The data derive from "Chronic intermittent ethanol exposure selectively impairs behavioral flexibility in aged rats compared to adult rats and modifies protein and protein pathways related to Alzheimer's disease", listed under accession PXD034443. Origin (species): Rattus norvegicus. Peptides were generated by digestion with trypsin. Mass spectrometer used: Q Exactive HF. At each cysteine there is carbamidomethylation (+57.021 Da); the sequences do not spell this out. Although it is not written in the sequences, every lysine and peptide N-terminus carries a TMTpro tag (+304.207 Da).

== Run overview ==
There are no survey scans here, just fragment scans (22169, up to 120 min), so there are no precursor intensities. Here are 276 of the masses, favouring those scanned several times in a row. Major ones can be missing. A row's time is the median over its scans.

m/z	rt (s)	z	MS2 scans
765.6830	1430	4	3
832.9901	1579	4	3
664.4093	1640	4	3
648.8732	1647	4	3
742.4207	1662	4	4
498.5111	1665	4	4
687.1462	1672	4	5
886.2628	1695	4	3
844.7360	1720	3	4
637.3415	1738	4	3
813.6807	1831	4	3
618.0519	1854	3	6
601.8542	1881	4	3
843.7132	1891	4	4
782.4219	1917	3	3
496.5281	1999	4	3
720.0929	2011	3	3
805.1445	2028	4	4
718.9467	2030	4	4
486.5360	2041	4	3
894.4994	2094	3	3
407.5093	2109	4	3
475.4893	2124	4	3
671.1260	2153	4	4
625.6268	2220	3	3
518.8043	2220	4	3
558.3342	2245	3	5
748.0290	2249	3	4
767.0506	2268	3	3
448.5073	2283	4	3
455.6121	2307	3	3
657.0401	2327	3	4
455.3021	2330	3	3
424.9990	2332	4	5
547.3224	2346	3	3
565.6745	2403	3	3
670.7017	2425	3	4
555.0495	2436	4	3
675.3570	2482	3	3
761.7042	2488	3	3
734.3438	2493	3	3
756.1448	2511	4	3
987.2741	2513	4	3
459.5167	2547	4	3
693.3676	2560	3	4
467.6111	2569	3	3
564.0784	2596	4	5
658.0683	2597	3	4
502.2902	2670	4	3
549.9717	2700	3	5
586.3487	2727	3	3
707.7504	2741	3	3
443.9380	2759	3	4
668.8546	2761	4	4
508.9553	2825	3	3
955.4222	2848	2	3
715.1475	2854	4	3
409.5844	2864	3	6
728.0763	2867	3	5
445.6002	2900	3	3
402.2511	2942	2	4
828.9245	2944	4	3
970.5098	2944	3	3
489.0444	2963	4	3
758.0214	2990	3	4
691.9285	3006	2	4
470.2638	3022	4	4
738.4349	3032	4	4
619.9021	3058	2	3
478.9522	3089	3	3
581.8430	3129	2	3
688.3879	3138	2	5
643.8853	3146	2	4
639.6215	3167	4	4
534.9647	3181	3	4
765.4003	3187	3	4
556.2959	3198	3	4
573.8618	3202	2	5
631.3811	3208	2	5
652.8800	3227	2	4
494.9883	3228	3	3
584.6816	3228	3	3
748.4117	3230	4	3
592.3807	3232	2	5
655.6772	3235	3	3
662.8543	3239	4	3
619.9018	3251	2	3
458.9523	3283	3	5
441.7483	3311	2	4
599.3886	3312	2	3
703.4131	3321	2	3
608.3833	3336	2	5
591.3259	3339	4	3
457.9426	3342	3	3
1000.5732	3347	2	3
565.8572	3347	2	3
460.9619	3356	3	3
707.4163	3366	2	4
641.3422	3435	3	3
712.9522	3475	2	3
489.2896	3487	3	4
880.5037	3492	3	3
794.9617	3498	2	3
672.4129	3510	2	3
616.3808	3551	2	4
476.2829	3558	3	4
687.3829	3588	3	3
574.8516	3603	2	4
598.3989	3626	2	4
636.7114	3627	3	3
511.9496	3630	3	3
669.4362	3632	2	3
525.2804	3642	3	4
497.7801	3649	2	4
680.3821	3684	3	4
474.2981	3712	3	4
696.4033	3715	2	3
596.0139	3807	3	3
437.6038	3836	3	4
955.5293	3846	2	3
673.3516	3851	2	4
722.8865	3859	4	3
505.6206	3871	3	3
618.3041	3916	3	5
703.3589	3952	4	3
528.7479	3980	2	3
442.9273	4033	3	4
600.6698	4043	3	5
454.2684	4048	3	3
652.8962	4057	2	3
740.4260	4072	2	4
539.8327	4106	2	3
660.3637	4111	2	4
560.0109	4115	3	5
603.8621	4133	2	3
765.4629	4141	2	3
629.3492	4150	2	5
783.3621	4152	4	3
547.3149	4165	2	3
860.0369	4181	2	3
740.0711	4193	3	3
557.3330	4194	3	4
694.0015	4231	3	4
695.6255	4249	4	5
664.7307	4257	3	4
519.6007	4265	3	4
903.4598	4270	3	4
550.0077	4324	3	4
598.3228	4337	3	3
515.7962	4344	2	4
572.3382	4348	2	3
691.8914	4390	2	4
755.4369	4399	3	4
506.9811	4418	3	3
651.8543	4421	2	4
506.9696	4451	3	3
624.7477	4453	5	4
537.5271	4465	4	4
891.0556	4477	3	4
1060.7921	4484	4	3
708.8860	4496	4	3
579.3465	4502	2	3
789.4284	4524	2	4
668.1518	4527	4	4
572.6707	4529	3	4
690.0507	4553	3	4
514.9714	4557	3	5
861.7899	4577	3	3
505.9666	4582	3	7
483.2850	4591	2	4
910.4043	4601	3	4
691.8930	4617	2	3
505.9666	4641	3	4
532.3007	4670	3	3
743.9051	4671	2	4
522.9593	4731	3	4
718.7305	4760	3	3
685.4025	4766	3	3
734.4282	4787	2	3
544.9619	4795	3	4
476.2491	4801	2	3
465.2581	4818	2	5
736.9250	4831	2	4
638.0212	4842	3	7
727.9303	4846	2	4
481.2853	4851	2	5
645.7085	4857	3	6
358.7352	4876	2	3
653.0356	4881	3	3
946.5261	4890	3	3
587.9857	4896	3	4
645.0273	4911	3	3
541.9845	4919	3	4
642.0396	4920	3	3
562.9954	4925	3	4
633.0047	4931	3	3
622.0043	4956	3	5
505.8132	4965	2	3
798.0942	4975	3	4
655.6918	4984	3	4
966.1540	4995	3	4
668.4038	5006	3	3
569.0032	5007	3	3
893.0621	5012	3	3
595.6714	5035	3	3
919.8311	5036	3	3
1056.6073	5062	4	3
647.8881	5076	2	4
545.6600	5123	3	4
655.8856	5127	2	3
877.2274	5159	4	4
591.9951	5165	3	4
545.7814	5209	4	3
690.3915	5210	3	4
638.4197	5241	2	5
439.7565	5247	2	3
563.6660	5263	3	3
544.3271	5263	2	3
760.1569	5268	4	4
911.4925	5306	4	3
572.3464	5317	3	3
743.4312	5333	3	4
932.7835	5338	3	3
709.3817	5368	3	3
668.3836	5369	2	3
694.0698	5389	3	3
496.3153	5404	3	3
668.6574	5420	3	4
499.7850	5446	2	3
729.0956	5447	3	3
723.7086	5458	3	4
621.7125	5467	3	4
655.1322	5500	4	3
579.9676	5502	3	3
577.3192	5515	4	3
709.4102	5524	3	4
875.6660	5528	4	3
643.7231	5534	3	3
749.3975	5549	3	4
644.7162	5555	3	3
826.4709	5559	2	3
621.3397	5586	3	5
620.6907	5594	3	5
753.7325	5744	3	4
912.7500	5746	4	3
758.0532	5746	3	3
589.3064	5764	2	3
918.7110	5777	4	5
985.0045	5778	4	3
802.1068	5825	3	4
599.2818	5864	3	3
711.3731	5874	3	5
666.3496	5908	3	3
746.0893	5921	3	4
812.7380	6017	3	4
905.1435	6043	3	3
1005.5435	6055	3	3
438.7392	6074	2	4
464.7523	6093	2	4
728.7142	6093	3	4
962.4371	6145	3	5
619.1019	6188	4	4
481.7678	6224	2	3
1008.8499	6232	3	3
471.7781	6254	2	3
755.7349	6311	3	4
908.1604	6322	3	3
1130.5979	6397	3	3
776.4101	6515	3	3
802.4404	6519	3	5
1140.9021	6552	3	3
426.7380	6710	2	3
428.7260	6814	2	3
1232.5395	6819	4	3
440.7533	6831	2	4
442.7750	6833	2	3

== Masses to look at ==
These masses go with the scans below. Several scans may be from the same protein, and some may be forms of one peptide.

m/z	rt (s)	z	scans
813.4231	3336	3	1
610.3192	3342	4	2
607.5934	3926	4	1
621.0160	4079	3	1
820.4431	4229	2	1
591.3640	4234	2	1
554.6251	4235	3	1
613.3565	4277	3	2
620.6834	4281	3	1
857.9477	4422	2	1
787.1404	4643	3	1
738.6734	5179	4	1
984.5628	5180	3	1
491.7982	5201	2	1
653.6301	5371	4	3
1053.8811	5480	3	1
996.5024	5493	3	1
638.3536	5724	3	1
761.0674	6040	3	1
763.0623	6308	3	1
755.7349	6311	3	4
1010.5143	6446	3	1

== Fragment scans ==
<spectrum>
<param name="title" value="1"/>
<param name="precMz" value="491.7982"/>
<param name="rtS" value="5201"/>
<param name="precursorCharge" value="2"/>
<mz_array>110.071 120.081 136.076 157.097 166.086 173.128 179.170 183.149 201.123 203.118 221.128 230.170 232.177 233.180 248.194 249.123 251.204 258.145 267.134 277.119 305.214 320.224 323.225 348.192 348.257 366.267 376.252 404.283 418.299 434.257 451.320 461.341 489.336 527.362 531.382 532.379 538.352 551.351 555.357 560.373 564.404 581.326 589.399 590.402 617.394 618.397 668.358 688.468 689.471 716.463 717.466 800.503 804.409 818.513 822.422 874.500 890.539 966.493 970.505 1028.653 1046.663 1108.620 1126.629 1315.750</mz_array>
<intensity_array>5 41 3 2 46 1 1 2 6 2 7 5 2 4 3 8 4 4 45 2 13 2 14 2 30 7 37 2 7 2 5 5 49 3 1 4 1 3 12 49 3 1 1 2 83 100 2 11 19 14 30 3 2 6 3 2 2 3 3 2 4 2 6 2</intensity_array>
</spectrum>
Likeliest peptide: ALAGVTF
Confidence in the match: very high, 98%
Other candidates: none
Source protein: BAR/IMD domain-containing adapter protein 2 (Baiap2, Q6GMN2)
Fragment matches: 166.09 y1; 267.13 y2; 376.25 b1; 489.34 b2; 560.37 b3; 617.39 b4; 716.46 b5; 249.12 y2-H2O; 348.19 y3-H2O; 348.26 a1; 461.34 a2; 532.38 a3; 589.40 a4; 688.47 a5; 157.10 int(GV); 173.13 int(VT-CO); 201.12 int(VT); 258.15 int(GVT); 120.08 immonium F; 305.21 tag ion

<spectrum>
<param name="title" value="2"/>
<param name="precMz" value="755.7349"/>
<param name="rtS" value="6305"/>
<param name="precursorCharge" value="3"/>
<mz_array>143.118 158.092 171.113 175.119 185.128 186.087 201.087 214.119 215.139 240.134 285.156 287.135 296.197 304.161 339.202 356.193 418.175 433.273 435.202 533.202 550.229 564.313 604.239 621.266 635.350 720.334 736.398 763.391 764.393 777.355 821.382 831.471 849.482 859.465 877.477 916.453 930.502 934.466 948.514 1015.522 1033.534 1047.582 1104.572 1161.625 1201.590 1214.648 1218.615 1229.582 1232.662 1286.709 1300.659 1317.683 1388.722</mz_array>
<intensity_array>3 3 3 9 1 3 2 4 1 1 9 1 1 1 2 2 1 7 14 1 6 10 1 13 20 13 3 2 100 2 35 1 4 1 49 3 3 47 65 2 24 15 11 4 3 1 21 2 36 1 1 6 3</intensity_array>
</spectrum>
Likeliest peptide: QMAEIAVNAVLTVADMER
Confidence in the match: very high, 99%
Other candidates: none
Source protein: T-complex protein 1 subunit epsilon (Cct5, Q68FQ0)
Fragment matches: 175.12 y1; 304.16 y2; 435.20 y3; 550.23 y4; 621.27 y5; 720.33 y6; 821.38 y7; 934.47 y8; 1033.53 y9; 1104.57 y10; 1218.62 y11; 1317.68 y12; 1388.72 y13; 433.27 b1; 564.31 b2; 635.35 b3; 764.39 b4; 877.48 b5; 948.51 b6; 1047.58 b7; 1161.63 b8; 1232.66 b9; 158.09 y1-NH3; 287.14 y2-NH3; 418.18 y3-NH3; 533.20 y4-NH3; 604.24 y5-NH3; 916.45 y8-H2O; 1015.52 y9-H2O; 1201.59 y11-NH3; 1300.66 y12-NH3; 859.47 b5-H2O; 930.50 b6-H2O; 1214.65 b9-H2O; 736.40 a4; 849.48 a5; 143.12 int(AV-CO); 171.11 int(AV); 185.13 int(IA); 186.09 int(NA); 201.09 int(AE); 214.12 int(VN); 215.14 int(LT); 285.16 int(AVN); 356.19 int(AVNA)

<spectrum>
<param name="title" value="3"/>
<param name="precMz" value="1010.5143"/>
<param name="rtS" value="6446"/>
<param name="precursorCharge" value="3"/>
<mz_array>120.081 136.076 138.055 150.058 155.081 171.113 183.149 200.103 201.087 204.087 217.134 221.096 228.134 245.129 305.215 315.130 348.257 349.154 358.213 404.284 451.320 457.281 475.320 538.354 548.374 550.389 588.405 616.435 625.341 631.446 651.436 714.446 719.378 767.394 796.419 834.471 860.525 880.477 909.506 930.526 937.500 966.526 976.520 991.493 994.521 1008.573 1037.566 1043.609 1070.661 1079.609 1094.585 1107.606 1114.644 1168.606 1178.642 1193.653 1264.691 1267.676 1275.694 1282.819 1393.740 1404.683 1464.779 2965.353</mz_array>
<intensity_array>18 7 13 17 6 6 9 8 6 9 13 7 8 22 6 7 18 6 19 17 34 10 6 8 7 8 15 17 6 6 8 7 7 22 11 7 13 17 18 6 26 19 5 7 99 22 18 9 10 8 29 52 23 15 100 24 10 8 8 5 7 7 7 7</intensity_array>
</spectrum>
Likeliest peptide: VSM[Oxidation]ELGGLAPFIVFDSANVDQAVAGAM
Confidence in the match: high, 90%
Other candidates: none
Source protein: Succinate-semialdehyde dehydrogenase, mitochondrial (Aldh5a1, P51650)
Fragment matches: 150.06 y1; 221.10 y2; 349.15 y4; 404.28 b1; 767.39 b4; 880.48 b5; 937.50 b6; 994.52 b7; 1107.61 b8; 1178.64 b9; 1275.69 b10; 930.53 b7-CH4SO; 1043.61 b8-CH4SO; 1114.64 b9-CH4SO; 909.51 a6; 966.53 a7; 1079.61 a8; 171.11 int(LG); 200.10 int(QA); 217.13 int(PF-CO); 228.13 int(LGG); 245.13 int(PF); 315.13 int(DQA); 358.21 int(PFI); 457.28 int(PFIV); 719.38 int(PFIVFD); 120.08 immonium F; 305.22 tag ion

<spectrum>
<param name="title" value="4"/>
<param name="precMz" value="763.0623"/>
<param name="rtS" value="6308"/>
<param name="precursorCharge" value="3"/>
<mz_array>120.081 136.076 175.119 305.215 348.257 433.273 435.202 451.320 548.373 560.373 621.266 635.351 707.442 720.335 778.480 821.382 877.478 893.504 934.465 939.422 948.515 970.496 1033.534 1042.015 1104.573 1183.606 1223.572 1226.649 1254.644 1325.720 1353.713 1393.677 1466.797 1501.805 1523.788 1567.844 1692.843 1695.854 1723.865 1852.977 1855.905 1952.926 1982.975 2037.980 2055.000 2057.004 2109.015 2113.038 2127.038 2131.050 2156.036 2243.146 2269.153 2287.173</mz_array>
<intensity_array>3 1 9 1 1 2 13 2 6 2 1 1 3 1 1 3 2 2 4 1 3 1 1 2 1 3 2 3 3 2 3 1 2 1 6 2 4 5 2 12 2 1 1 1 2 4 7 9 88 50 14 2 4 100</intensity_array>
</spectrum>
Relative to scan 2, the neutral mass is about 21.98 Da heavier. Recurring here: scan 2's y1, y3, y5, y6, y7, y8, y9 and y10. Shifted by that mass: that scan's b6 to 970.50, b8 to 1183.61, b9 to 1254.64.
Likeliest peptide: QMAEIAVNAVLTVADMER with a sodium ion in place of a proton (+21.982 Da) (unlocalised)
Confidence in the match: high, 90%
Other candidates: none
Source protein: T-complex protein 1 subunit epsilon (Cct5, Q68FQ0)
Fragment matches: 175.12 y1; 435.20 y3; 621.27 y5; 720.34 y6; 821.38 y7; 934.47 y8; 1033.53 y9; 1104.57 y10; 1501.81 y14; 1723.87 y16; 433.27 b1; 635.35 b3; 970.50 b6; 1183.61 b8; 1254.64 b9; 1353.71 b10; 1466.80 b11; 1567.84 b12; 1852.98 b15; 1226.65 a9; 1325.72 a10; 2287.17 parent; 305.22 tag ion

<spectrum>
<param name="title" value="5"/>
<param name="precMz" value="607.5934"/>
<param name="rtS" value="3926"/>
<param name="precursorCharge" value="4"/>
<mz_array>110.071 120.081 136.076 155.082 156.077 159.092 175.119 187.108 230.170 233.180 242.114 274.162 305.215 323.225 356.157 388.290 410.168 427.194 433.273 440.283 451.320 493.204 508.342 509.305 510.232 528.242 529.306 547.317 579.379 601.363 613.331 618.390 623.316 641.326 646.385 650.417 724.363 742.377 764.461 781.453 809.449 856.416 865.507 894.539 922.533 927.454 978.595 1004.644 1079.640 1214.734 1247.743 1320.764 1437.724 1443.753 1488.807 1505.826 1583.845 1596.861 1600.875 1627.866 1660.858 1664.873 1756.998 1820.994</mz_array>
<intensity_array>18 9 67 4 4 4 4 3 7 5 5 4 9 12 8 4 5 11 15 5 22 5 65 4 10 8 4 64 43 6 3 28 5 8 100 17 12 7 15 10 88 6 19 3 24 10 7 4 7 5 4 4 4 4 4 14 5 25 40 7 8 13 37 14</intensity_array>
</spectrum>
Likeliest peptide: QNVYIPGSNATLTNAAGK
Confidence in the match: very high, 99%
Other candidates: none
Source protein: Protocadherin gamma-C5 (Pcdhgc5, C6JUM5)
Fragment matches: 451.32 y1; 508.34 y2; 579.38 y3; 650.42 y4; 764.46 y5; 865.51 y6; 978.60 y7; 1079.64 y8; 1505.83 y13; 433.27 b1; 547.32 b2; 646.39 b3; 809.45 b4; 922.53 b5; 1488.81 y13-NH3; 529.31 b2-H2O; 618.39 a3; 781.45 a4; 894.54 a5; 155.08 int(PG); 242.11 int(PGS); 356.16 int(PGSN); 427.19 int(PGSNA); 528.24 int(PGSNAT); 136.08 immonium Y; 305.22 tag ion

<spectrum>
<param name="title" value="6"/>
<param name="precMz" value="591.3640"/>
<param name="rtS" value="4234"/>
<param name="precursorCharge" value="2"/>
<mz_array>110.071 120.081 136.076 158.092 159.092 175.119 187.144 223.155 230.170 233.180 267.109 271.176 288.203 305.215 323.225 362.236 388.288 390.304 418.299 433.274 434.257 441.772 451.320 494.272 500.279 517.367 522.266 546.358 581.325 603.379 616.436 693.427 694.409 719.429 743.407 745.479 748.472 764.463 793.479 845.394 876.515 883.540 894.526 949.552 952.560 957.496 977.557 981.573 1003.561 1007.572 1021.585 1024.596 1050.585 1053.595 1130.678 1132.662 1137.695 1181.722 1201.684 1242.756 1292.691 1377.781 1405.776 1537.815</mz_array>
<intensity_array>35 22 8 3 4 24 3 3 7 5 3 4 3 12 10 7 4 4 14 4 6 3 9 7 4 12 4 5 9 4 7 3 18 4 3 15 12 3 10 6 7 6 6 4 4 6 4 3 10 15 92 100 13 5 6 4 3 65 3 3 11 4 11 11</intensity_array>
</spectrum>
Likeliest peptide: EFLVTIR
Confidence in the match: high, 95%
Other candidates: none
Source protein: Autophagy related 2A (Atg2a, A0A8I6A310)
Fragment matches: 175.12 y1; 288.20 y2; 748.47 y6; 434.26 b1; 581.33 b2; 694.41 b3; 793.48 b4; 894.53 b5; 158.09 y1-NH3; 271.18 y2-NH3; 876.52 b5-H2O; 1181.72 parent; 120.08 immonium F; 305.22 tag ion

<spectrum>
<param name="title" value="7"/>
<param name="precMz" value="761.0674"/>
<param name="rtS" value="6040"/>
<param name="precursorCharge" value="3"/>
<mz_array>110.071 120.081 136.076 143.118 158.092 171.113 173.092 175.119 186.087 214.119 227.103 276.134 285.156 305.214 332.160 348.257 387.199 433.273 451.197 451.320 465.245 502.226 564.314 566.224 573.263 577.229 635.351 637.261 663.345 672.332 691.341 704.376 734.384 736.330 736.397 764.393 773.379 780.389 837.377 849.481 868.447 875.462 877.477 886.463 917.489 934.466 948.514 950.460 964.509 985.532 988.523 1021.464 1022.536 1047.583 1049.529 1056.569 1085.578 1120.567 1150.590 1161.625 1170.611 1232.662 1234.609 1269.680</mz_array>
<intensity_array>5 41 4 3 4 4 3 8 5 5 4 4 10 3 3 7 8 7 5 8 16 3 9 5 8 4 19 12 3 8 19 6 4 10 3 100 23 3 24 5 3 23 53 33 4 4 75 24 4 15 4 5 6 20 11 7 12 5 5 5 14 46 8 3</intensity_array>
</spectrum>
Relative to scan 2, the neutral mass is about 16.00 Da heavier. Recurring here: that scan's b3, b4, b5, b6, b7, b8, b9 and y1. Shifted by that mass: scan 2's y3 to 451.20, y4 to 566.22, y5 to 637.26, y6 to 736.33, y7 to 837.38.
Likeliest peptide: QMAEIAVNAVLTVADM[Oxidation]ER
Confidence in the match: very high, 99%
Other candidates: none
Source protein: T-complex protein 1 subunit epsilon (Cct5, Q68FQ0)
Fragment matches: 175.12 y1; 451.20 y3; 566.22 y4; 637.26 y5; 736.33 y6; 837.38 y7; 950.46 y8; 1049.53 y9; 1120.57 y10; 1234.61 y11; 433.27 b1; 564.31 b2; 635.35 b3; 764.39 b4; 877.48 b5; 948.51 b6; 1047.58 b7; 1161.63 b8; 1232.66 b9; 158.09 y1-NH3; 387.20 y3-CH4SO; 502.23 y4-CH4SO; 573.26 y5-CH4SO; 672.33 y6-CH4SO; 773.38 y7-CH4SO; 886.46 y8-CH4SO; 985.53 y9-CH4SO; 1056.57 y10-CH4SO; 1170.61 y11-CH4SO; 1269.68 y12-CH4SO; 736.40 a4; 849.48 a5; 143.12 int(AV-CO); 171.11 int(AV); 186.09 int(NA); 214.12 int(VN); 285.16 int(AVN); 305.21 tag ion

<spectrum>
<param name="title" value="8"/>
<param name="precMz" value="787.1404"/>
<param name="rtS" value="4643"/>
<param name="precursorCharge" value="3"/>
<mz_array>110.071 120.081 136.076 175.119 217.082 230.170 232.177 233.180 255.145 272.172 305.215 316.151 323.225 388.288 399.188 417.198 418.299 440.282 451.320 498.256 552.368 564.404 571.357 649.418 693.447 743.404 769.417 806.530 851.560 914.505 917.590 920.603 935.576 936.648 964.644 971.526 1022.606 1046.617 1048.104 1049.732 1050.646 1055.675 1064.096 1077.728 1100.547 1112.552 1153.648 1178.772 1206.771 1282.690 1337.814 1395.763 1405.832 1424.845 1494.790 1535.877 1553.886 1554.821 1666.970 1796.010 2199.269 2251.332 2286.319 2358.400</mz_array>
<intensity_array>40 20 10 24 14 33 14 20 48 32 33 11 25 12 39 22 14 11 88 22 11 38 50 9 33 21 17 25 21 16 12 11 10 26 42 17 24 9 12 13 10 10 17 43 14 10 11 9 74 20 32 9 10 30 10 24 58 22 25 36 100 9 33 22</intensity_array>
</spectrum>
Likeliest peptide: KNLIEMSELEIK
Confidence in the match: very high, 99%
Other candidates: none
Source protein: Sorting nexin-5 (Snx5, B1H267)
Fragment matches: 451.32 y1; 564.40 y2; 693.45 y3; 806.53 y4; 935.58 y5; 1022.61 y6; 1153.65 y7; 1282.69 y8; 1395.76 y9; 851.56 b2; 964.64 b3; 1077.73 b4; 1206.77 b5; 1337.81 b6; 1424.85 b7; 1553.89 b8; 1666.97 b9; 1796.01 b10; 1535.88 b8-H2O; 936.65 a3; 1049.73 a4; 1178.77 a5; 217.08 int(SE); 305.22 tag ion

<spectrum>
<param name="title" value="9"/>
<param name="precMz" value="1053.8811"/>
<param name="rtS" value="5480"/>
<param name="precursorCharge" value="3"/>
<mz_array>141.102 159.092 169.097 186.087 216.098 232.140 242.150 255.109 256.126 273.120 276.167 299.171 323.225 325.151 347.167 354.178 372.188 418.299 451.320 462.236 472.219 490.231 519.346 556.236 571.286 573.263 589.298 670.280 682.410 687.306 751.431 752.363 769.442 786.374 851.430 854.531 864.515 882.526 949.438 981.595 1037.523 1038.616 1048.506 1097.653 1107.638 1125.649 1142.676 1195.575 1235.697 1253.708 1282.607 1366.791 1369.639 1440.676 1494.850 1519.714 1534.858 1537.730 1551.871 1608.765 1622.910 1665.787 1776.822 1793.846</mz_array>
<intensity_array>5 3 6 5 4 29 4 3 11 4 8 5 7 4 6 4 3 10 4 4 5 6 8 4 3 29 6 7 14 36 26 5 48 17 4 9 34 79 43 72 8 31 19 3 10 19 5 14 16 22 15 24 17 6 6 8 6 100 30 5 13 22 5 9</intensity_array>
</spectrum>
Likeliest peptide: LTYSIVGSQIQGAPASSFVYVNPEDGR
Confidence in the match: very high, 99%
Other candidates: none
Source protein: Protocadherin gamma-C5 (Pcdhgc5, C6JUM5)
Fragment matches: 232.14 y2; 347.17 y3; 573.26 y5; 687.31 y6; 786.37 y7; 949.44 y8; 1048.51 y9; 1195.58 y10; 1282.61 y11; 1369.64 y12; 1440.68 y13; 1537.73 y14; 1608.77 y15; 1665.79 y16; 1793.85 y17; 418.30 b1; 519.35 b2; 682.41 b3; 769.44 b4; 882.53 b5; 981.60 b6; 1038.62 b7; 1125.65 b8; 1253.71 b9; 1366.79 b10; 1494.85 b11; 1551.87 b12; 1622.91 b13; 556.24 y5-NH3; 670.28 y6-NH3; 1519.71 y14-H2O; 1776.82 y17-NH3; 751.43 b4-H2O; 864.52 b5-H2O; 1107.64 b8-H2O; 1235.70 b9-H2O; 1534.86 b12-NH3; 854.53 a5; 1097.65 a8; 141.10 int(AP-CO); 169.10 int(AP); 186.09 int(QG); 216.10 int(SQ); 242.15 int(QI); 255.11 int(GSQ-H2O); 273.12 int(GSQ); 299.17 int(IQG); 354.18 int(QGAP); 372.19 int(VGSQ); 490.23 int(PASSF); 589.30 int(PASSFV)

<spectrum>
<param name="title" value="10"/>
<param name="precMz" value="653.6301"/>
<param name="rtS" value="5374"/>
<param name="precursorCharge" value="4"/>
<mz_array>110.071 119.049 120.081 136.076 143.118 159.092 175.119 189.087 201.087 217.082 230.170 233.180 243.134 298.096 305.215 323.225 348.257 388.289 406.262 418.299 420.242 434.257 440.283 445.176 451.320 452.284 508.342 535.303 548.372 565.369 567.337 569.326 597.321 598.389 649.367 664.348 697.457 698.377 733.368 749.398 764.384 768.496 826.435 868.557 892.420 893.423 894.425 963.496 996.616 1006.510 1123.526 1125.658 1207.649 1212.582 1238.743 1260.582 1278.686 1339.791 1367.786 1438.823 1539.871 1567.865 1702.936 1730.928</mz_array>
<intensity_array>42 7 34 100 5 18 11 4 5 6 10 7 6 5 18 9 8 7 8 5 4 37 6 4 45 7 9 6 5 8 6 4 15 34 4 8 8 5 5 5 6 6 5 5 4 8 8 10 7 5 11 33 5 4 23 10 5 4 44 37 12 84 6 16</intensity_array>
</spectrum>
Likeliest peptide: MKQELEAEYLAVFK
Confidence in the match: very high, 99%
Other candidates: none
Source protein: Sorting nexin-5 (Snx5, B1H267)
Fragment matches: 451.32 y1; 598.39 y2; 697.46 y3; 768.50 y4; 868.56 b2; 996.62 b3; 1125.66 b4; 1238.74 b5; 1367.79 b6; 1438.82 b7; 1567.87 b8; 1730.93 b9; 1339.79 a6; 1539.87 a8; 1702.94 a9; 201.09 int(EA); 243.13 int(EL); 120.08 immonium F; 136.08 immonium Y; 305.22 tag ion

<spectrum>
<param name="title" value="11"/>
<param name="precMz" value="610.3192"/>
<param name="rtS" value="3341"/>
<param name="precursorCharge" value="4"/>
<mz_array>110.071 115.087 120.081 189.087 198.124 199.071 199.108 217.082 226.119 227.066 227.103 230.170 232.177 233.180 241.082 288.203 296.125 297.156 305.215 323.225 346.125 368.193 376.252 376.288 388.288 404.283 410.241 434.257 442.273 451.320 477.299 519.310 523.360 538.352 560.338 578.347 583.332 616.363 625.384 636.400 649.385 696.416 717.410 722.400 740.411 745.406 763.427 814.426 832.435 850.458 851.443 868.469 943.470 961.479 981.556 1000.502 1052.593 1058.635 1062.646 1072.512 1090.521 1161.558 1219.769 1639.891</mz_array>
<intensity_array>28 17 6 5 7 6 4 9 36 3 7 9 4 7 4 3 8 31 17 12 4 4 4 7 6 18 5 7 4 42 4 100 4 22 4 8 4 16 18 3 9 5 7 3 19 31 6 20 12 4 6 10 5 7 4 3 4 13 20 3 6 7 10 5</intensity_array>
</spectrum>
Likeliest peptide: VDPESEEAPQALQDSSK
Confidence in the match: very high, 99%
Other candidates: none
Source protein: Pre-B-cell leukemia transcription factor-interacting protein 1 (Pbxip1, A2VD12)
Fragment matches: 451.32 y1; 538.35 y2; 625.38 y3; 740.41 y4; 868.47 y5; 981.56 y6; 1052.59 y7; 404.28 b1; 519.31 b2; 616.36 b3; 745.41 b4; 832.44 b5; 961.48 b6; 1090.52 b7; 1161.56 b8; 722.40 y4-H2O; 850.46 y5-H2O; 851.44 y5-NH3; 814.43 b5-H2O; 943.47 b6-H2O; 1072.51 b7-H2O; 376.29 a1; 717.41 a4; 189.09 int(ES-CO); 198.12 int(PQ-CO); 199.07 int(ES-H2O); 199.11 int(PE-CO); 217.08 int(ES); 226.12 int(PQ); 227.10 int(PE); 297.16 int(APQ); 346.13 int(ESE); 368.19 int(APQA); 410.24 int(PQAL); 305.22 tag ion

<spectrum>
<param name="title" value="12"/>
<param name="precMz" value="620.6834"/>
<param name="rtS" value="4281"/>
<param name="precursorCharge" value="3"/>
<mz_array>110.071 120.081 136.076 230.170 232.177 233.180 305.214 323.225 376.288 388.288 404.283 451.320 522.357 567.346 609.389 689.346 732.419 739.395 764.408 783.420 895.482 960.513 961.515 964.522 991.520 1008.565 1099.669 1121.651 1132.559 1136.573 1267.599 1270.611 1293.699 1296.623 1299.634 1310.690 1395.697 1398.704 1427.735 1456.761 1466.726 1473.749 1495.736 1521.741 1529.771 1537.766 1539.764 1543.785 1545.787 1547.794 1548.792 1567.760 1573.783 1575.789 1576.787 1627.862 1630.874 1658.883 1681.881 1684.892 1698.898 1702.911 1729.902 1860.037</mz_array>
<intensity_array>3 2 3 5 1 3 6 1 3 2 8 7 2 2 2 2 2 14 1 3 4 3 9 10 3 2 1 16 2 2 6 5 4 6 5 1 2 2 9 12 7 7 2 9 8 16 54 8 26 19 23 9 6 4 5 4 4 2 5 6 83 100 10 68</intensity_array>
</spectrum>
Likeliest peptide: unassigned

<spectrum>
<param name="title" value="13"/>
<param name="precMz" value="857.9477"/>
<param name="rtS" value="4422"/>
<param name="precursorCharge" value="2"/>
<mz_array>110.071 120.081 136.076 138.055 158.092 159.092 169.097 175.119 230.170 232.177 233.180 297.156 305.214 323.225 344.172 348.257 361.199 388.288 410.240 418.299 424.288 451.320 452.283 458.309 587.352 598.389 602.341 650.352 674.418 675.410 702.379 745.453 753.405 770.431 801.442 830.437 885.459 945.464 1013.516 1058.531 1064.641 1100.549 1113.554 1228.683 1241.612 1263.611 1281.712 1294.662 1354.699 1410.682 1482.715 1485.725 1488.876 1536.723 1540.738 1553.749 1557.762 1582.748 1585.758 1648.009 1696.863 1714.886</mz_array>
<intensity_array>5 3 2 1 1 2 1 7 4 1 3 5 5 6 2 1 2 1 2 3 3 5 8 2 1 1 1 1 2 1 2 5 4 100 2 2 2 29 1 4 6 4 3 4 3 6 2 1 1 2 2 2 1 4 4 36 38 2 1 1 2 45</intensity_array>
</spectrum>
Likeliest peptide: FYSQDPAQIWR
Confidence in the match: very high, 99%
Other candidates: none
Source protein: Succinate-semialdehyde dehydrogenase, mitochondrial (Aldh5a1, P51650)
Fragment matches: 175.12 y1; 361.20 y2; 602.34 y4; 770.43 y6; 885.46 y7; 1013.52 y8; 1100.55 y9; 1263.61 y10; 452.28 b1; 702.38 b3; 830.44 b4; 945.46 b5; 1113.55 b7; 1241.61 b8; 1354.70 b9; 158.09 y1-NH3; 344.17 y2-NH3; 753.41 y6-NH3; 424.29 a1; 587.35 a2; 1714.89 parent; 169.10 int(PA); 297.16 int(PAQ); 410.24 int(PAQI); 120.08 immonium F; 136.08 immonium Y; 159.09 immonium W; 305.21 tag ion

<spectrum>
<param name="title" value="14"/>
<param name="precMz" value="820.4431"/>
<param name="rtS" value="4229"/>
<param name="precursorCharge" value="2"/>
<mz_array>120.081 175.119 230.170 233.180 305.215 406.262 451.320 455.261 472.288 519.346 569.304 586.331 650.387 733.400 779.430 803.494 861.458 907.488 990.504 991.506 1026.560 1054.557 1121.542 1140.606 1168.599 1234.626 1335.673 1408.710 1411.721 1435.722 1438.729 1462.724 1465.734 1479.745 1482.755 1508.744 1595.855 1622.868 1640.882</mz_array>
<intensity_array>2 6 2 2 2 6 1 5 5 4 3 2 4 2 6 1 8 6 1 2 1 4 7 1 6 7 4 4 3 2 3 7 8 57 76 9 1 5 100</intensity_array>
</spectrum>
Likeliest peptide: TIMEQFNPSLR
Confidence in the match: very high, 99%
Other candidates: none
Source protein: BAR/IMD domain-containing adapter protein 2 (Baiap2, Q6GMN2)
Fragment matches: 175.12 y1; 472.29 y4; 586.33 y5; 733.40 y6; 861.46 y7; 990.50 y8; 1121.54 y9; 1234.63 y10; 406.26 b1; 519.35 b2; 650.39 b3; 779.43 b4; 907.49 b5; 1054.56 b6; 1168.60 b7; 455.26 y4-NH3; 569.30 y5-NH3; 1026.56 a6; 1140.61 a7; 120.08 immonium F; 305.22 tag ion

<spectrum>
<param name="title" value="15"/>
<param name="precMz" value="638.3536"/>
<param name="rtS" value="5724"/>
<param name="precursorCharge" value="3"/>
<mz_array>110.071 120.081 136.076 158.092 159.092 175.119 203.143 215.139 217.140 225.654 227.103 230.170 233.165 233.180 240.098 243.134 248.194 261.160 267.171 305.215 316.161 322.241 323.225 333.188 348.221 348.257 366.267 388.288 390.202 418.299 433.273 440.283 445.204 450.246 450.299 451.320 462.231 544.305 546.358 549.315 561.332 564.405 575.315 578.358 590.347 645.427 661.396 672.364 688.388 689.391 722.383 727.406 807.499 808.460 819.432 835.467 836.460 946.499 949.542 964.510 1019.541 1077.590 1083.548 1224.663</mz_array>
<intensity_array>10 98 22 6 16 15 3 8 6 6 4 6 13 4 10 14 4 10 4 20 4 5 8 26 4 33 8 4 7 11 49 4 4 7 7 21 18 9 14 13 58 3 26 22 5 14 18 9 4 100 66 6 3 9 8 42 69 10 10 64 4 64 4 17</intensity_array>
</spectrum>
Likeliest peptide: QQQFLEIFLEGTR
Confidence in the match: very high, 99%
Other candidates: none
Source protein: Glycerol-3-phosphate acyltransferase 1, mitochondrial (Gpam, P97564)
Fragment matches: 175.12 y1; 333.19 y3; 462.23 y4; 575.32 y5; 722.38 y6; 835.47 y7; 964.51 y8; 1077.59 y9; 1224.66 y10; 433.27 b1; 561.33 b2; 689.39 b3; 836.46 b4; 949.54 b5; 158.09 y1-NH3; 316.16 y3-NH3; 445.20 y4-NH3; 946.50 y8-H2O; 544.31 b2-NH3; 672.36 b3-NH3; 819.43 b4-NH3; 661.40 a3; 808.46 a4; 215.14 int(LE-CO); 233.17 int(FL-CO); 243.13 int(LE); 261.16 int(FL); 390.20 int(FLE); 120.08 immonium F; 305.22 tag ion

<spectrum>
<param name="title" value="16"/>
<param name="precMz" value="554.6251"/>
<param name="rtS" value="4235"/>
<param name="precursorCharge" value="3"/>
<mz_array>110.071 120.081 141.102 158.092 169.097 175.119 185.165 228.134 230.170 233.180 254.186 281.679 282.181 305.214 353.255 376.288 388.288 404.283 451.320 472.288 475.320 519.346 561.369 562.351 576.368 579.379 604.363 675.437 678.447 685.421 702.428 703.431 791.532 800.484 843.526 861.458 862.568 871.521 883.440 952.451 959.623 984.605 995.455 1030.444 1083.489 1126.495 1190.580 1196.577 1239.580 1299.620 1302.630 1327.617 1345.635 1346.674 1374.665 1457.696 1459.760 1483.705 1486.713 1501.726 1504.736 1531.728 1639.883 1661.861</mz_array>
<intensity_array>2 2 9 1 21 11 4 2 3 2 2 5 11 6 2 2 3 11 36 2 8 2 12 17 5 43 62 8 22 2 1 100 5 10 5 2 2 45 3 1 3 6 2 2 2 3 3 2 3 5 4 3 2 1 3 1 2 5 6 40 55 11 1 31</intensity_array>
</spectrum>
Likeliest peptide: TIMEQFNPSLR, carrying a sodium ion in place of a proton (+21.982 Da) at an undetermined site
Confidence in the match: very low, 25%
Other candidates: none
Source protein: BAR/IMD domain-containing adapter protein 2 (Baiap2, Q6GMN2), if the peptide is right
Fragment matches: 175.12 y1; 472.29 y4; 861.46 y7; 519.35 b2; 1190.58 b7; 1374.67 b9; 158.09 y1-NH3; 228.13 y4-NH3²⁺; 995.46 y8-NH3; 1126.50 y9-NH3; 1239.58 y10-NH3; 1346.67 a9; 1661.86 parent; 120.08 immonium F; 305.21 tag ion

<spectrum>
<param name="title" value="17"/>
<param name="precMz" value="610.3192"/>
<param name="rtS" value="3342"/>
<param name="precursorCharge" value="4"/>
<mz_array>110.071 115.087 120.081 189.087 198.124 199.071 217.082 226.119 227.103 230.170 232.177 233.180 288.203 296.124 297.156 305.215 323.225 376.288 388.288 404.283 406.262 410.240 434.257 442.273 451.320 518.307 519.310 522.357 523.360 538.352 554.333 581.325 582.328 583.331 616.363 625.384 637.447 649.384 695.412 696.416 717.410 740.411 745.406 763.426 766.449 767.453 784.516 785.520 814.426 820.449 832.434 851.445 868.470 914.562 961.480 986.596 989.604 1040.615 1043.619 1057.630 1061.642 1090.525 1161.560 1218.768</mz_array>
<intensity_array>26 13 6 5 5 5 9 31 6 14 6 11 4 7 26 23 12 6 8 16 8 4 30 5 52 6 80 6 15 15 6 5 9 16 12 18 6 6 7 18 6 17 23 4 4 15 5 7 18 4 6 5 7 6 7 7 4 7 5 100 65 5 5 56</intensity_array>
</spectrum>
Same precursor as scan 11 and at about the same time. Recurring here: scan 11's b6, b7, b8, y1, y2, y3, y4 and y5.
Likeliest peptide: VDPESEEAPQALQDSSK
Confidence in the match: very high, 99%
Other candidates: none
Source protein: Pre-B-cell leukemia transcription factor-interacting protein 1 (Pbxip1, A2VD12)
Fragment matches: 451.32 y1; 538.35 y2; 625.38 y3; 740.41 y4; 868.47 y5; 404.28 b1; 519.31 b2; 616.36 b3; 745.41 b4; 832.43 b5; 961.48 b6; 1090.53 b7; 1161.56 b8; 851.45 y5-NH3; 814.43 b5-H2O; 376.29 a1; 717.41 a4; 297.16 int(APQ); 410.24 int(PQAL); 305.22 tag ion

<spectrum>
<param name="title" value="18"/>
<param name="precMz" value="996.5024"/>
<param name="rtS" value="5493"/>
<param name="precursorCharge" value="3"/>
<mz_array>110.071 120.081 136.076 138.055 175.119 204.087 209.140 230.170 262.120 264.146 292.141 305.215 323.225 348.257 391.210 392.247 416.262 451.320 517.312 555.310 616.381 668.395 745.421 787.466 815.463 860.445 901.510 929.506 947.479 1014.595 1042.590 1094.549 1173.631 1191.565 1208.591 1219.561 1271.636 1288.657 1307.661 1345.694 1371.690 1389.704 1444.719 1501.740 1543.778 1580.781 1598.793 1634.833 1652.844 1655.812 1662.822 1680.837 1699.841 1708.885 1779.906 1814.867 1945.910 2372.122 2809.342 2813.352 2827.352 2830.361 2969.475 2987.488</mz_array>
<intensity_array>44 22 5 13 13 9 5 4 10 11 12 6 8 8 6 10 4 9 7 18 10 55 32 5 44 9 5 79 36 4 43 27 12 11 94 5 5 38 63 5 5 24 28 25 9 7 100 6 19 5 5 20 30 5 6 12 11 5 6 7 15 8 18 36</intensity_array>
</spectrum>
Likeliest peptide: SYLFNIMDTPGHVNFSDEVTAGLR
Confidence in the match: very high, 99%
Other candidates: none
Source protein: 116 kDa U5 small nuclear ribonucleoprotein component (Eftud2, F1LM66)
Fragment matches: 175.12 y1; 416.26 y4; 517.31 y5; 616.38 y6; 745.42 y7; 860.45 y8; 947.48 y9; 1094.55 y10; 1208.59 y11; 1307.66 y12; 1444.72 y13; 1501.74 y14; 1598.79 y15; 1699.84 y16; 1814.87 y17; 1945.91 y18; 392.25 b1; 555.31 b2; 668.40 b3; 815.46 b4; 929.51 b5; 1042.59 b6; 1173.63 b7; 1288.66 b8; 1389.70 b9; 1543.78 b11; 1680.84 b12; 1779.91 b13; 2372.12 b18; 1191.57 y11-NH3; 1580.78 y15-H2O; 1271.64 b8-NH3; 1371.69 b9-H2O; 1662.82 b12-H2O; 787.47 a4; 901.51 a5; 1014.60 a6; 1652.84 a12; 2987.49 parent; 262.12 int(FN); 292.14 int(PGH); 391.21 int(PGHV); 110.07 immonium H; 120.08 immonium F; 136.08 immonium Y; 305.22 tag ion

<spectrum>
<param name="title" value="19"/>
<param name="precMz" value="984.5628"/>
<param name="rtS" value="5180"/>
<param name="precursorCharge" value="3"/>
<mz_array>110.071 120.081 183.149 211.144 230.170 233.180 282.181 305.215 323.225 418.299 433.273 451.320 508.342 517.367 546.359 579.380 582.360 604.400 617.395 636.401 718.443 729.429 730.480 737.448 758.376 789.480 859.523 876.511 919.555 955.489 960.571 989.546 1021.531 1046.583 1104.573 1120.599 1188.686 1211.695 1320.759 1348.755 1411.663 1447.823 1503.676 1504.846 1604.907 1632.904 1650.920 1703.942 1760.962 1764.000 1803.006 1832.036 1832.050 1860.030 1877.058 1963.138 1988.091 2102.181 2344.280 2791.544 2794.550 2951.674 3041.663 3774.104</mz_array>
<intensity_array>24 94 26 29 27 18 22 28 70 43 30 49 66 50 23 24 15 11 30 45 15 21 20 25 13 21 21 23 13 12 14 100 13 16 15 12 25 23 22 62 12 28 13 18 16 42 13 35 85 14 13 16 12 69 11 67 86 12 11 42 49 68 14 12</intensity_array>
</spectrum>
Likeliest peptide: QLALETIDINKDPYFMK
Confidence in the match: very high, 99%
Other candidates: none
Source protein: Splicing factor 3A subunit 2 (Sf3a2, Q6AXT8)
Fragment matches: 451.32 y1; 582.36 y2; 729.43 y3; 989.55 y5; 1104.57 y6; 1650.92 y8; 1764.00 y9; 433.27 b1; 546.36 b2; 617.40 b3; 730.48 b4; 859.52 b5; 960.57 b6; 1188.69 b8; 1963.14 b12; 1632.90 y8-H2O; 2951.67 parent; 120.08 immonium F; 305.22 tag ion

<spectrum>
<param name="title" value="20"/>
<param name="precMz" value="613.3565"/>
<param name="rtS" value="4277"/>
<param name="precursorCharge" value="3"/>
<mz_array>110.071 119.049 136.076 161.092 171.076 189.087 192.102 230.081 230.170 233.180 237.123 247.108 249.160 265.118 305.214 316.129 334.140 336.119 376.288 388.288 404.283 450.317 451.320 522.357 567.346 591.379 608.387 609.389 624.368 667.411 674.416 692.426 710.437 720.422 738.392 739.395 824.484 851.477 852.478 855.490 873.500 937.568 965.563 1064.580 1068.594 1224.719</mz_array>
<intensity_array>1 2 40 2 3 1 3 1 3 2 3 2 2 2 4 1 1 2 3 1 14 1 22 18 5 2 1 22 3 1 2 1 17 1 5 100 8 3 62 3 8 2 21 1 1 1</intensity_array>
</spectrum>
Likeliest peptide: VYGDIIYTSAK
Confidence in the match: very high, 99%
Other candidates: none
Source protein: Succinate-semialdehyde dehydrogenase, mitochondrial (Aldh5a1, P51650)
Fragment matches: 451.32 y1; 522.36 y2; 609.39 y3; 710.44 y4; 873.50 y5; 404.28 b1; 567.35 b2; 624.37 b3; 739.40 b4; 852.48 b5; 965.56 b6; 591.38 y3-H2O; 692.43 y4-H2O; 855.49 y5-H2O; 376.29 a1; 824.48 a5; 937.57 a6; 161.09 int(TS-CO); 171.08 int(TS-H2O); 189.09 int(TS); 237.12 int(YT-CO); 247.11 int(YT-H2O); 265.12 int(YT); 336.12 int(YGD); 136.08 immonium Y; 305.21 tag ion

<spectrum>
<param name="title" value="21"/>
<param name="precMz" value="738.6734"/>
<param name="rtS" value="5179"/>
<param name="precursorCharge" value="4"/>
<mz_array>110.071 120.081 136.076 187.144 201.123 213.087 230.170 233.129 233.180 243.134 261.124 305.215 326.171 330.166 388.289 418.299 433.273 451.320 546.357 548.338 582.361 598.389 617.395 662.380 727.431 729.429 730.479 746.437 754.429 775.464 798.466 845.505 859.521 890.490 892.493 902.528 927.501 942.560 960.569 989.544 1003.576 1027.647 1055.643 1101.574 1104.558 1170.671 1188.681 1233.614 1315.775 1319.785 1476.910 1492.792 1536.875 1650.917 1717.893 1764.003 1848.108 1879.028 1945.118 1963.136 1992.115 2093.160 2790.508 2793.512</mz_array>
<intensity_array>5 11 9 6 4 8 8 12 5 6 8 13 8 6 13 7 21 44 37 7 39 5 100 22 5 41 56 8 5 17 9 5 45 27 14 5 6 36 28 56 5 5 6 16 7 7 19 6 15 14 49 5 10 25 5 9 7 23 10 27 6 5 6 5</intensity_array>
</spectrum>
Same neutral mass as scan 19, in a different charge state and at about the same time. The peaks in common include that scan's b8, b12, y1, y2, y3, y5, y8 and y9.
Likeliest peptide: QLALETIDINKDPYFMK
Confidence in the match: very high, 99%
Other candidates: none
Source protein: Splicing factor 3A subunit 2 (Sf3a2, Q6AXT8)
Fragment matches: 451.32 y1; 582.36 y2; 729.43 y3; 892.49 y4; 989.54 y5; 1536.88 y7; 1650.92 y8; 1764.00 y9; 1879.03 y10; 1992.12 y11; 2093.16 y12; 433.27 b1; 546.36 b2; 617.40 b3; 730.48 b4; 859.52 b5; 960.57 b6; 1188.68 b8; 1848.11 b11; 1963.14 b12; 942.56 b6-H2O; 1055.64 b7-H2O; 1170.67 b8-H2O; 1945.12 b12-H2O; 213.09 int(DP); 233.13 int(PY-CO); 243.13 int(LE); 261.12 int(PY); 330.17 int(TID); 548.34 int(KD); 662.38 int(NKD); 775.46 int(DINK); 120.08 immonium F; 136.08 immonium Y; 305.22 tag ion

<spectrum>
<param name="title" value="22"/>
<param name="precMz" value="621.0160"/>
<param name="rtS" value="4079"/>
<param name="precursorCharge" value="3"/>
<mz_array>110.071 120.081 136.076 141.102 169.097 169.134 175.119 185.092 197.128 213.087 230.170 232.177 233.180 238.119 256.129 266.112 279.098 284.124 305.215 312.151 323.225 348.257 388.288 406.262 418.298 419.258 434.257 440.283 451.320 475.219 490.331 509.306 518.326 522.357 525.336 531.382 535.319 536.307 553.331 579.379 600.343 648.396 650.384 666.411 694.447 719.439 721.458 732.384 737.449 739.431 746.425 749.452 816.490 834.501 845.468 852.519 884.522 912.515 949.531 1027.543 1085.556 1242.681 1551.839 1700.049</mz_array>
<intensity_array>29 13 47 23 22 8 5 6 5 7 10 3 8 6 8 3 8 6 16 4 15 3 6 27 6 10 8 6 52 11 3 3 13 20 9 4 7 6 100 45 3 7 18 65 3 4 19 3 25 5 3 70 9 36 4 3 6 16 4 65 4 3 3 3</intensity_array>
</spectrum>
Likeliest peptide: TFPVYDPASGAK
Confidence in the match: very high, 99%
Other candidates: none
Source protein: Succinate-semialdehyde dehydrogenase, mitochondrial (Aldh5a1, P51650)
Fragment matches: 451.32 y1; 522.36 y2; 579.38 y3; 666.41 y4; 737.45 y5; 834.50 y6; 949.53 y7; 406.26 b1; 553.33 b2; 650.38 b3; 749.45 b4; 912.52 b5; 1027.54 b6; 648.40 y4-H2O; 719.44 y5-H2O; 816.49 y6-H2O; 535.32 b2-H2O; 525.34 a2; 721.46 a4; 884.52 a5; 141.10 int(PA-CO); 169.10 int(PA); 169.13 int(PV-CO); 185.09 int(DP-CO); 197.13 int(PV); 213.09 int(DP); 238.12 int(PAS-H2O); 256.13 int(PAS); 279.10 int(YD); 284.12 int(DPA); 475.22 int(PVYD); 120.08 immonium F; 136.08 immonium Y; 305.22 tag ion

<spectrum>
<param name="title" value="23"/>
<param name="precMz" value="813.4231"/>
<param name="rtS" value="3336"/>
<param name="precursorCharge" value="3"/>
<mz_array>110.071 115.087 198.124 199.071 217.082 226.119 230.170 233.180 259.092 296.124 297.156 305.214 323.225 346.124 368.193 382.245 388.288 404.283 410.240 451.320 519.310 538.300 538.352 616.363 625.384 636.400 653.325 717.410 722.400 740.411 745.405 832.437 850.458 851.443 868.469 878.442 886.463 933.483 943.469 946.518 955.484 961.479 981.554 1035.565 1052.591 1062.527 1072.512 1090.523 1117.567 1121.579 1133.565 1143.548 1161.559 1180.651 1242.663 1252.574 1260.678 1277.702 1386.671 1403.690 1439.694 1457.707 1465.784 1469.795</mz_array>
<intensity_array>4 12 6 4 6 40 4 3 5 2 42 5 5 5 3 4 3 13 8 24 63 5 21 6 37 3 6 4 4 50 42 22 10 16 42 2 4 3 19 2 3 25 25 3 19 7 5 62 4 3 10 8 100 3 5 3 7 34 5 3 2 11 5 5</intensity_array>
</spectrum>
Same neutral mass as scan 11, at another charge and at about the same time. Recurring here: that scan's b8, y1, y2, y3, y4, y5, y6 and y7.
Likeliest peptide: VDPESEEAPQALQDSSK
Confidence in the match: very high, 99%
Other candidates: none
Source protein: Pre-B-cell leukemia transcription factor-interacting protein 1 (Pbxip1, A2VD12)
Fragment matches: 451.32 y1; 538.35 y2; 625.38 y3; 740.41 y4; 868.47 y5; 981.55 y6; 1052.59 y7; 1180.65 y8; 1277.70 y9; 404.28 b1; 519.31 b2; 616.36 b3; 745.41 b4; 832.44 b5; 961.48 b6; 1090.52 b7; 1161.56 b8; 1386.67 b10; 1457.71 b11; 722.40 y4-H2O; 850.46 y5-H2O; 851.44 y5-NH3; 1035.57 y7-NH3; 1260.68 y9-NH3; 943.47 b6-H2O; 1072.51 b7-H2O; 1143.55 b8-H2O; 1439.69 b11-H2O; 717.41 a4; 933.48 a6; 1062.53 a7; 1133.57 a8; 198.12 int(PQ-CO); 199.07 int(ES-H2O); 217.08 int(ES); 226.12 int(PQ); 259.09 int(EE); 297.16 int(APQ); 346.12 int(ESE); 368.19 int(APQA); 410.24 int(PQAL); 538.30 int(PQALQ); 653.33 int(PQALQD); 305.21 tag ion

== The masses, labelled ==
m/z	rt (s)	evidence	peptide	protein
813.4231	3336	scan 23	VDPESEEAPQALQDSSK	Pbxip1
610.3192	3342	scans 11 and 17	VDPESEEAPQALQDSSK	Pbxip1
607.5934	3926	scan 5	QNVYIPGSNATLTNAAGK	Pcdhgc5
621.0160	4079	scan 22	TFPVYDPASGAK	Aldh5a1
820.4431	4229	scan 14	TIMEQFNPSLR	Baiap2
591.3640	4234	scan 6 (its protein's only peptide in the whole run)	EFLVTIR	Atg2a (rests on one peptide)
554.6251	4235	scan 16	TIMEQFNPSLR with a sodium ion in place of a proton (+21.982 Da); the site is not settled (only a guess)	Baiap2, if the peptide is right
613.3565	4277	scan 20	VYGDIIYTSAK	Aldh5a1
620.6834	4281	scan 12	unassigned	-
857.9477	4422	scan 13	FYSQDPAQIWR	Aldh5a1
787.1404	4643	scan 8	KNLIEMSELEIK	Snx5
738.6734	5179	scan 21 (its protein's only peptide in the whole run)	QLALETIDINKDPYFMK	Sf3a2 (rests on one peptide)
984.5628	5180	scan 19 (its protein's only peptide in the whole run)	QLALETIDINKDPYFMK	Sf3a2 (rests on one peptide)
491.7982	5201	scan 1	ALAGVTF	Baiap2
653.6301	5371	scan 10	MKQELEAEYLAVFK	Snx5
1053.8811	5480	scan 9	LTYSIVGSQIQGAPASSFVYVNPEDGR	Pcdhgc5
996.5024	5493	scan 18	SYLFNIMDTPGHVNFSDEVTAGLR	Eftud2
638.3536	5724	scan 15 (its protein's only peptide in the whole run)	QQQFLEIFLEGTR	Gpam (rests on one peptide)
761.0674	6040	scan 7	QMAEIAVNAVLTVADM[Oxidation]ER	Cct5
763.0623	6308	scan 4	QMAEIAVNAVLTVADMER with a sodium ion in place of a proton (+21.982 Da) (unlocalised)	Cct5
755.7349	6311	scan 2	QMAEIAVNAVLTVADMER	Cct5
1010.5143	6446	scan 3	VSM[Oxidation]ELGGLAPFIVFDSANVDQAVAGAM	Aldh5a1

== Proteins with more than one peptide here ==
- Scans 1 and 14: 2 peptides of BAR/IMD domain-containing adapter protein 2 (Baiap2, Q6GMN2). These scans cover residues 19-29 and 41-47 of its 535 residues. Scan 16 may belong here too.
- Scans 3, 13, 20 and 22: 4 peptides of Succinate-semialdehyde dehydrogenase, mitochondrial (Aldh5a1, P51650). These scans cover residues 63-74, 162-172, 291-317 and 458-468 of its 523 residues.
- Scans 5 and 9: 2 peptides of Protocadherin gamma-C5 (Pcdhgc5, C6JUM5). These scans cover residues 489-515 and 905-922 of its 944 residues.
- Scans 8 and 10: 2 peptides of Sorting nexin-5 (Snx5, B1H267). These scans cover residues 124-137 and 374-385 of its 404 residues.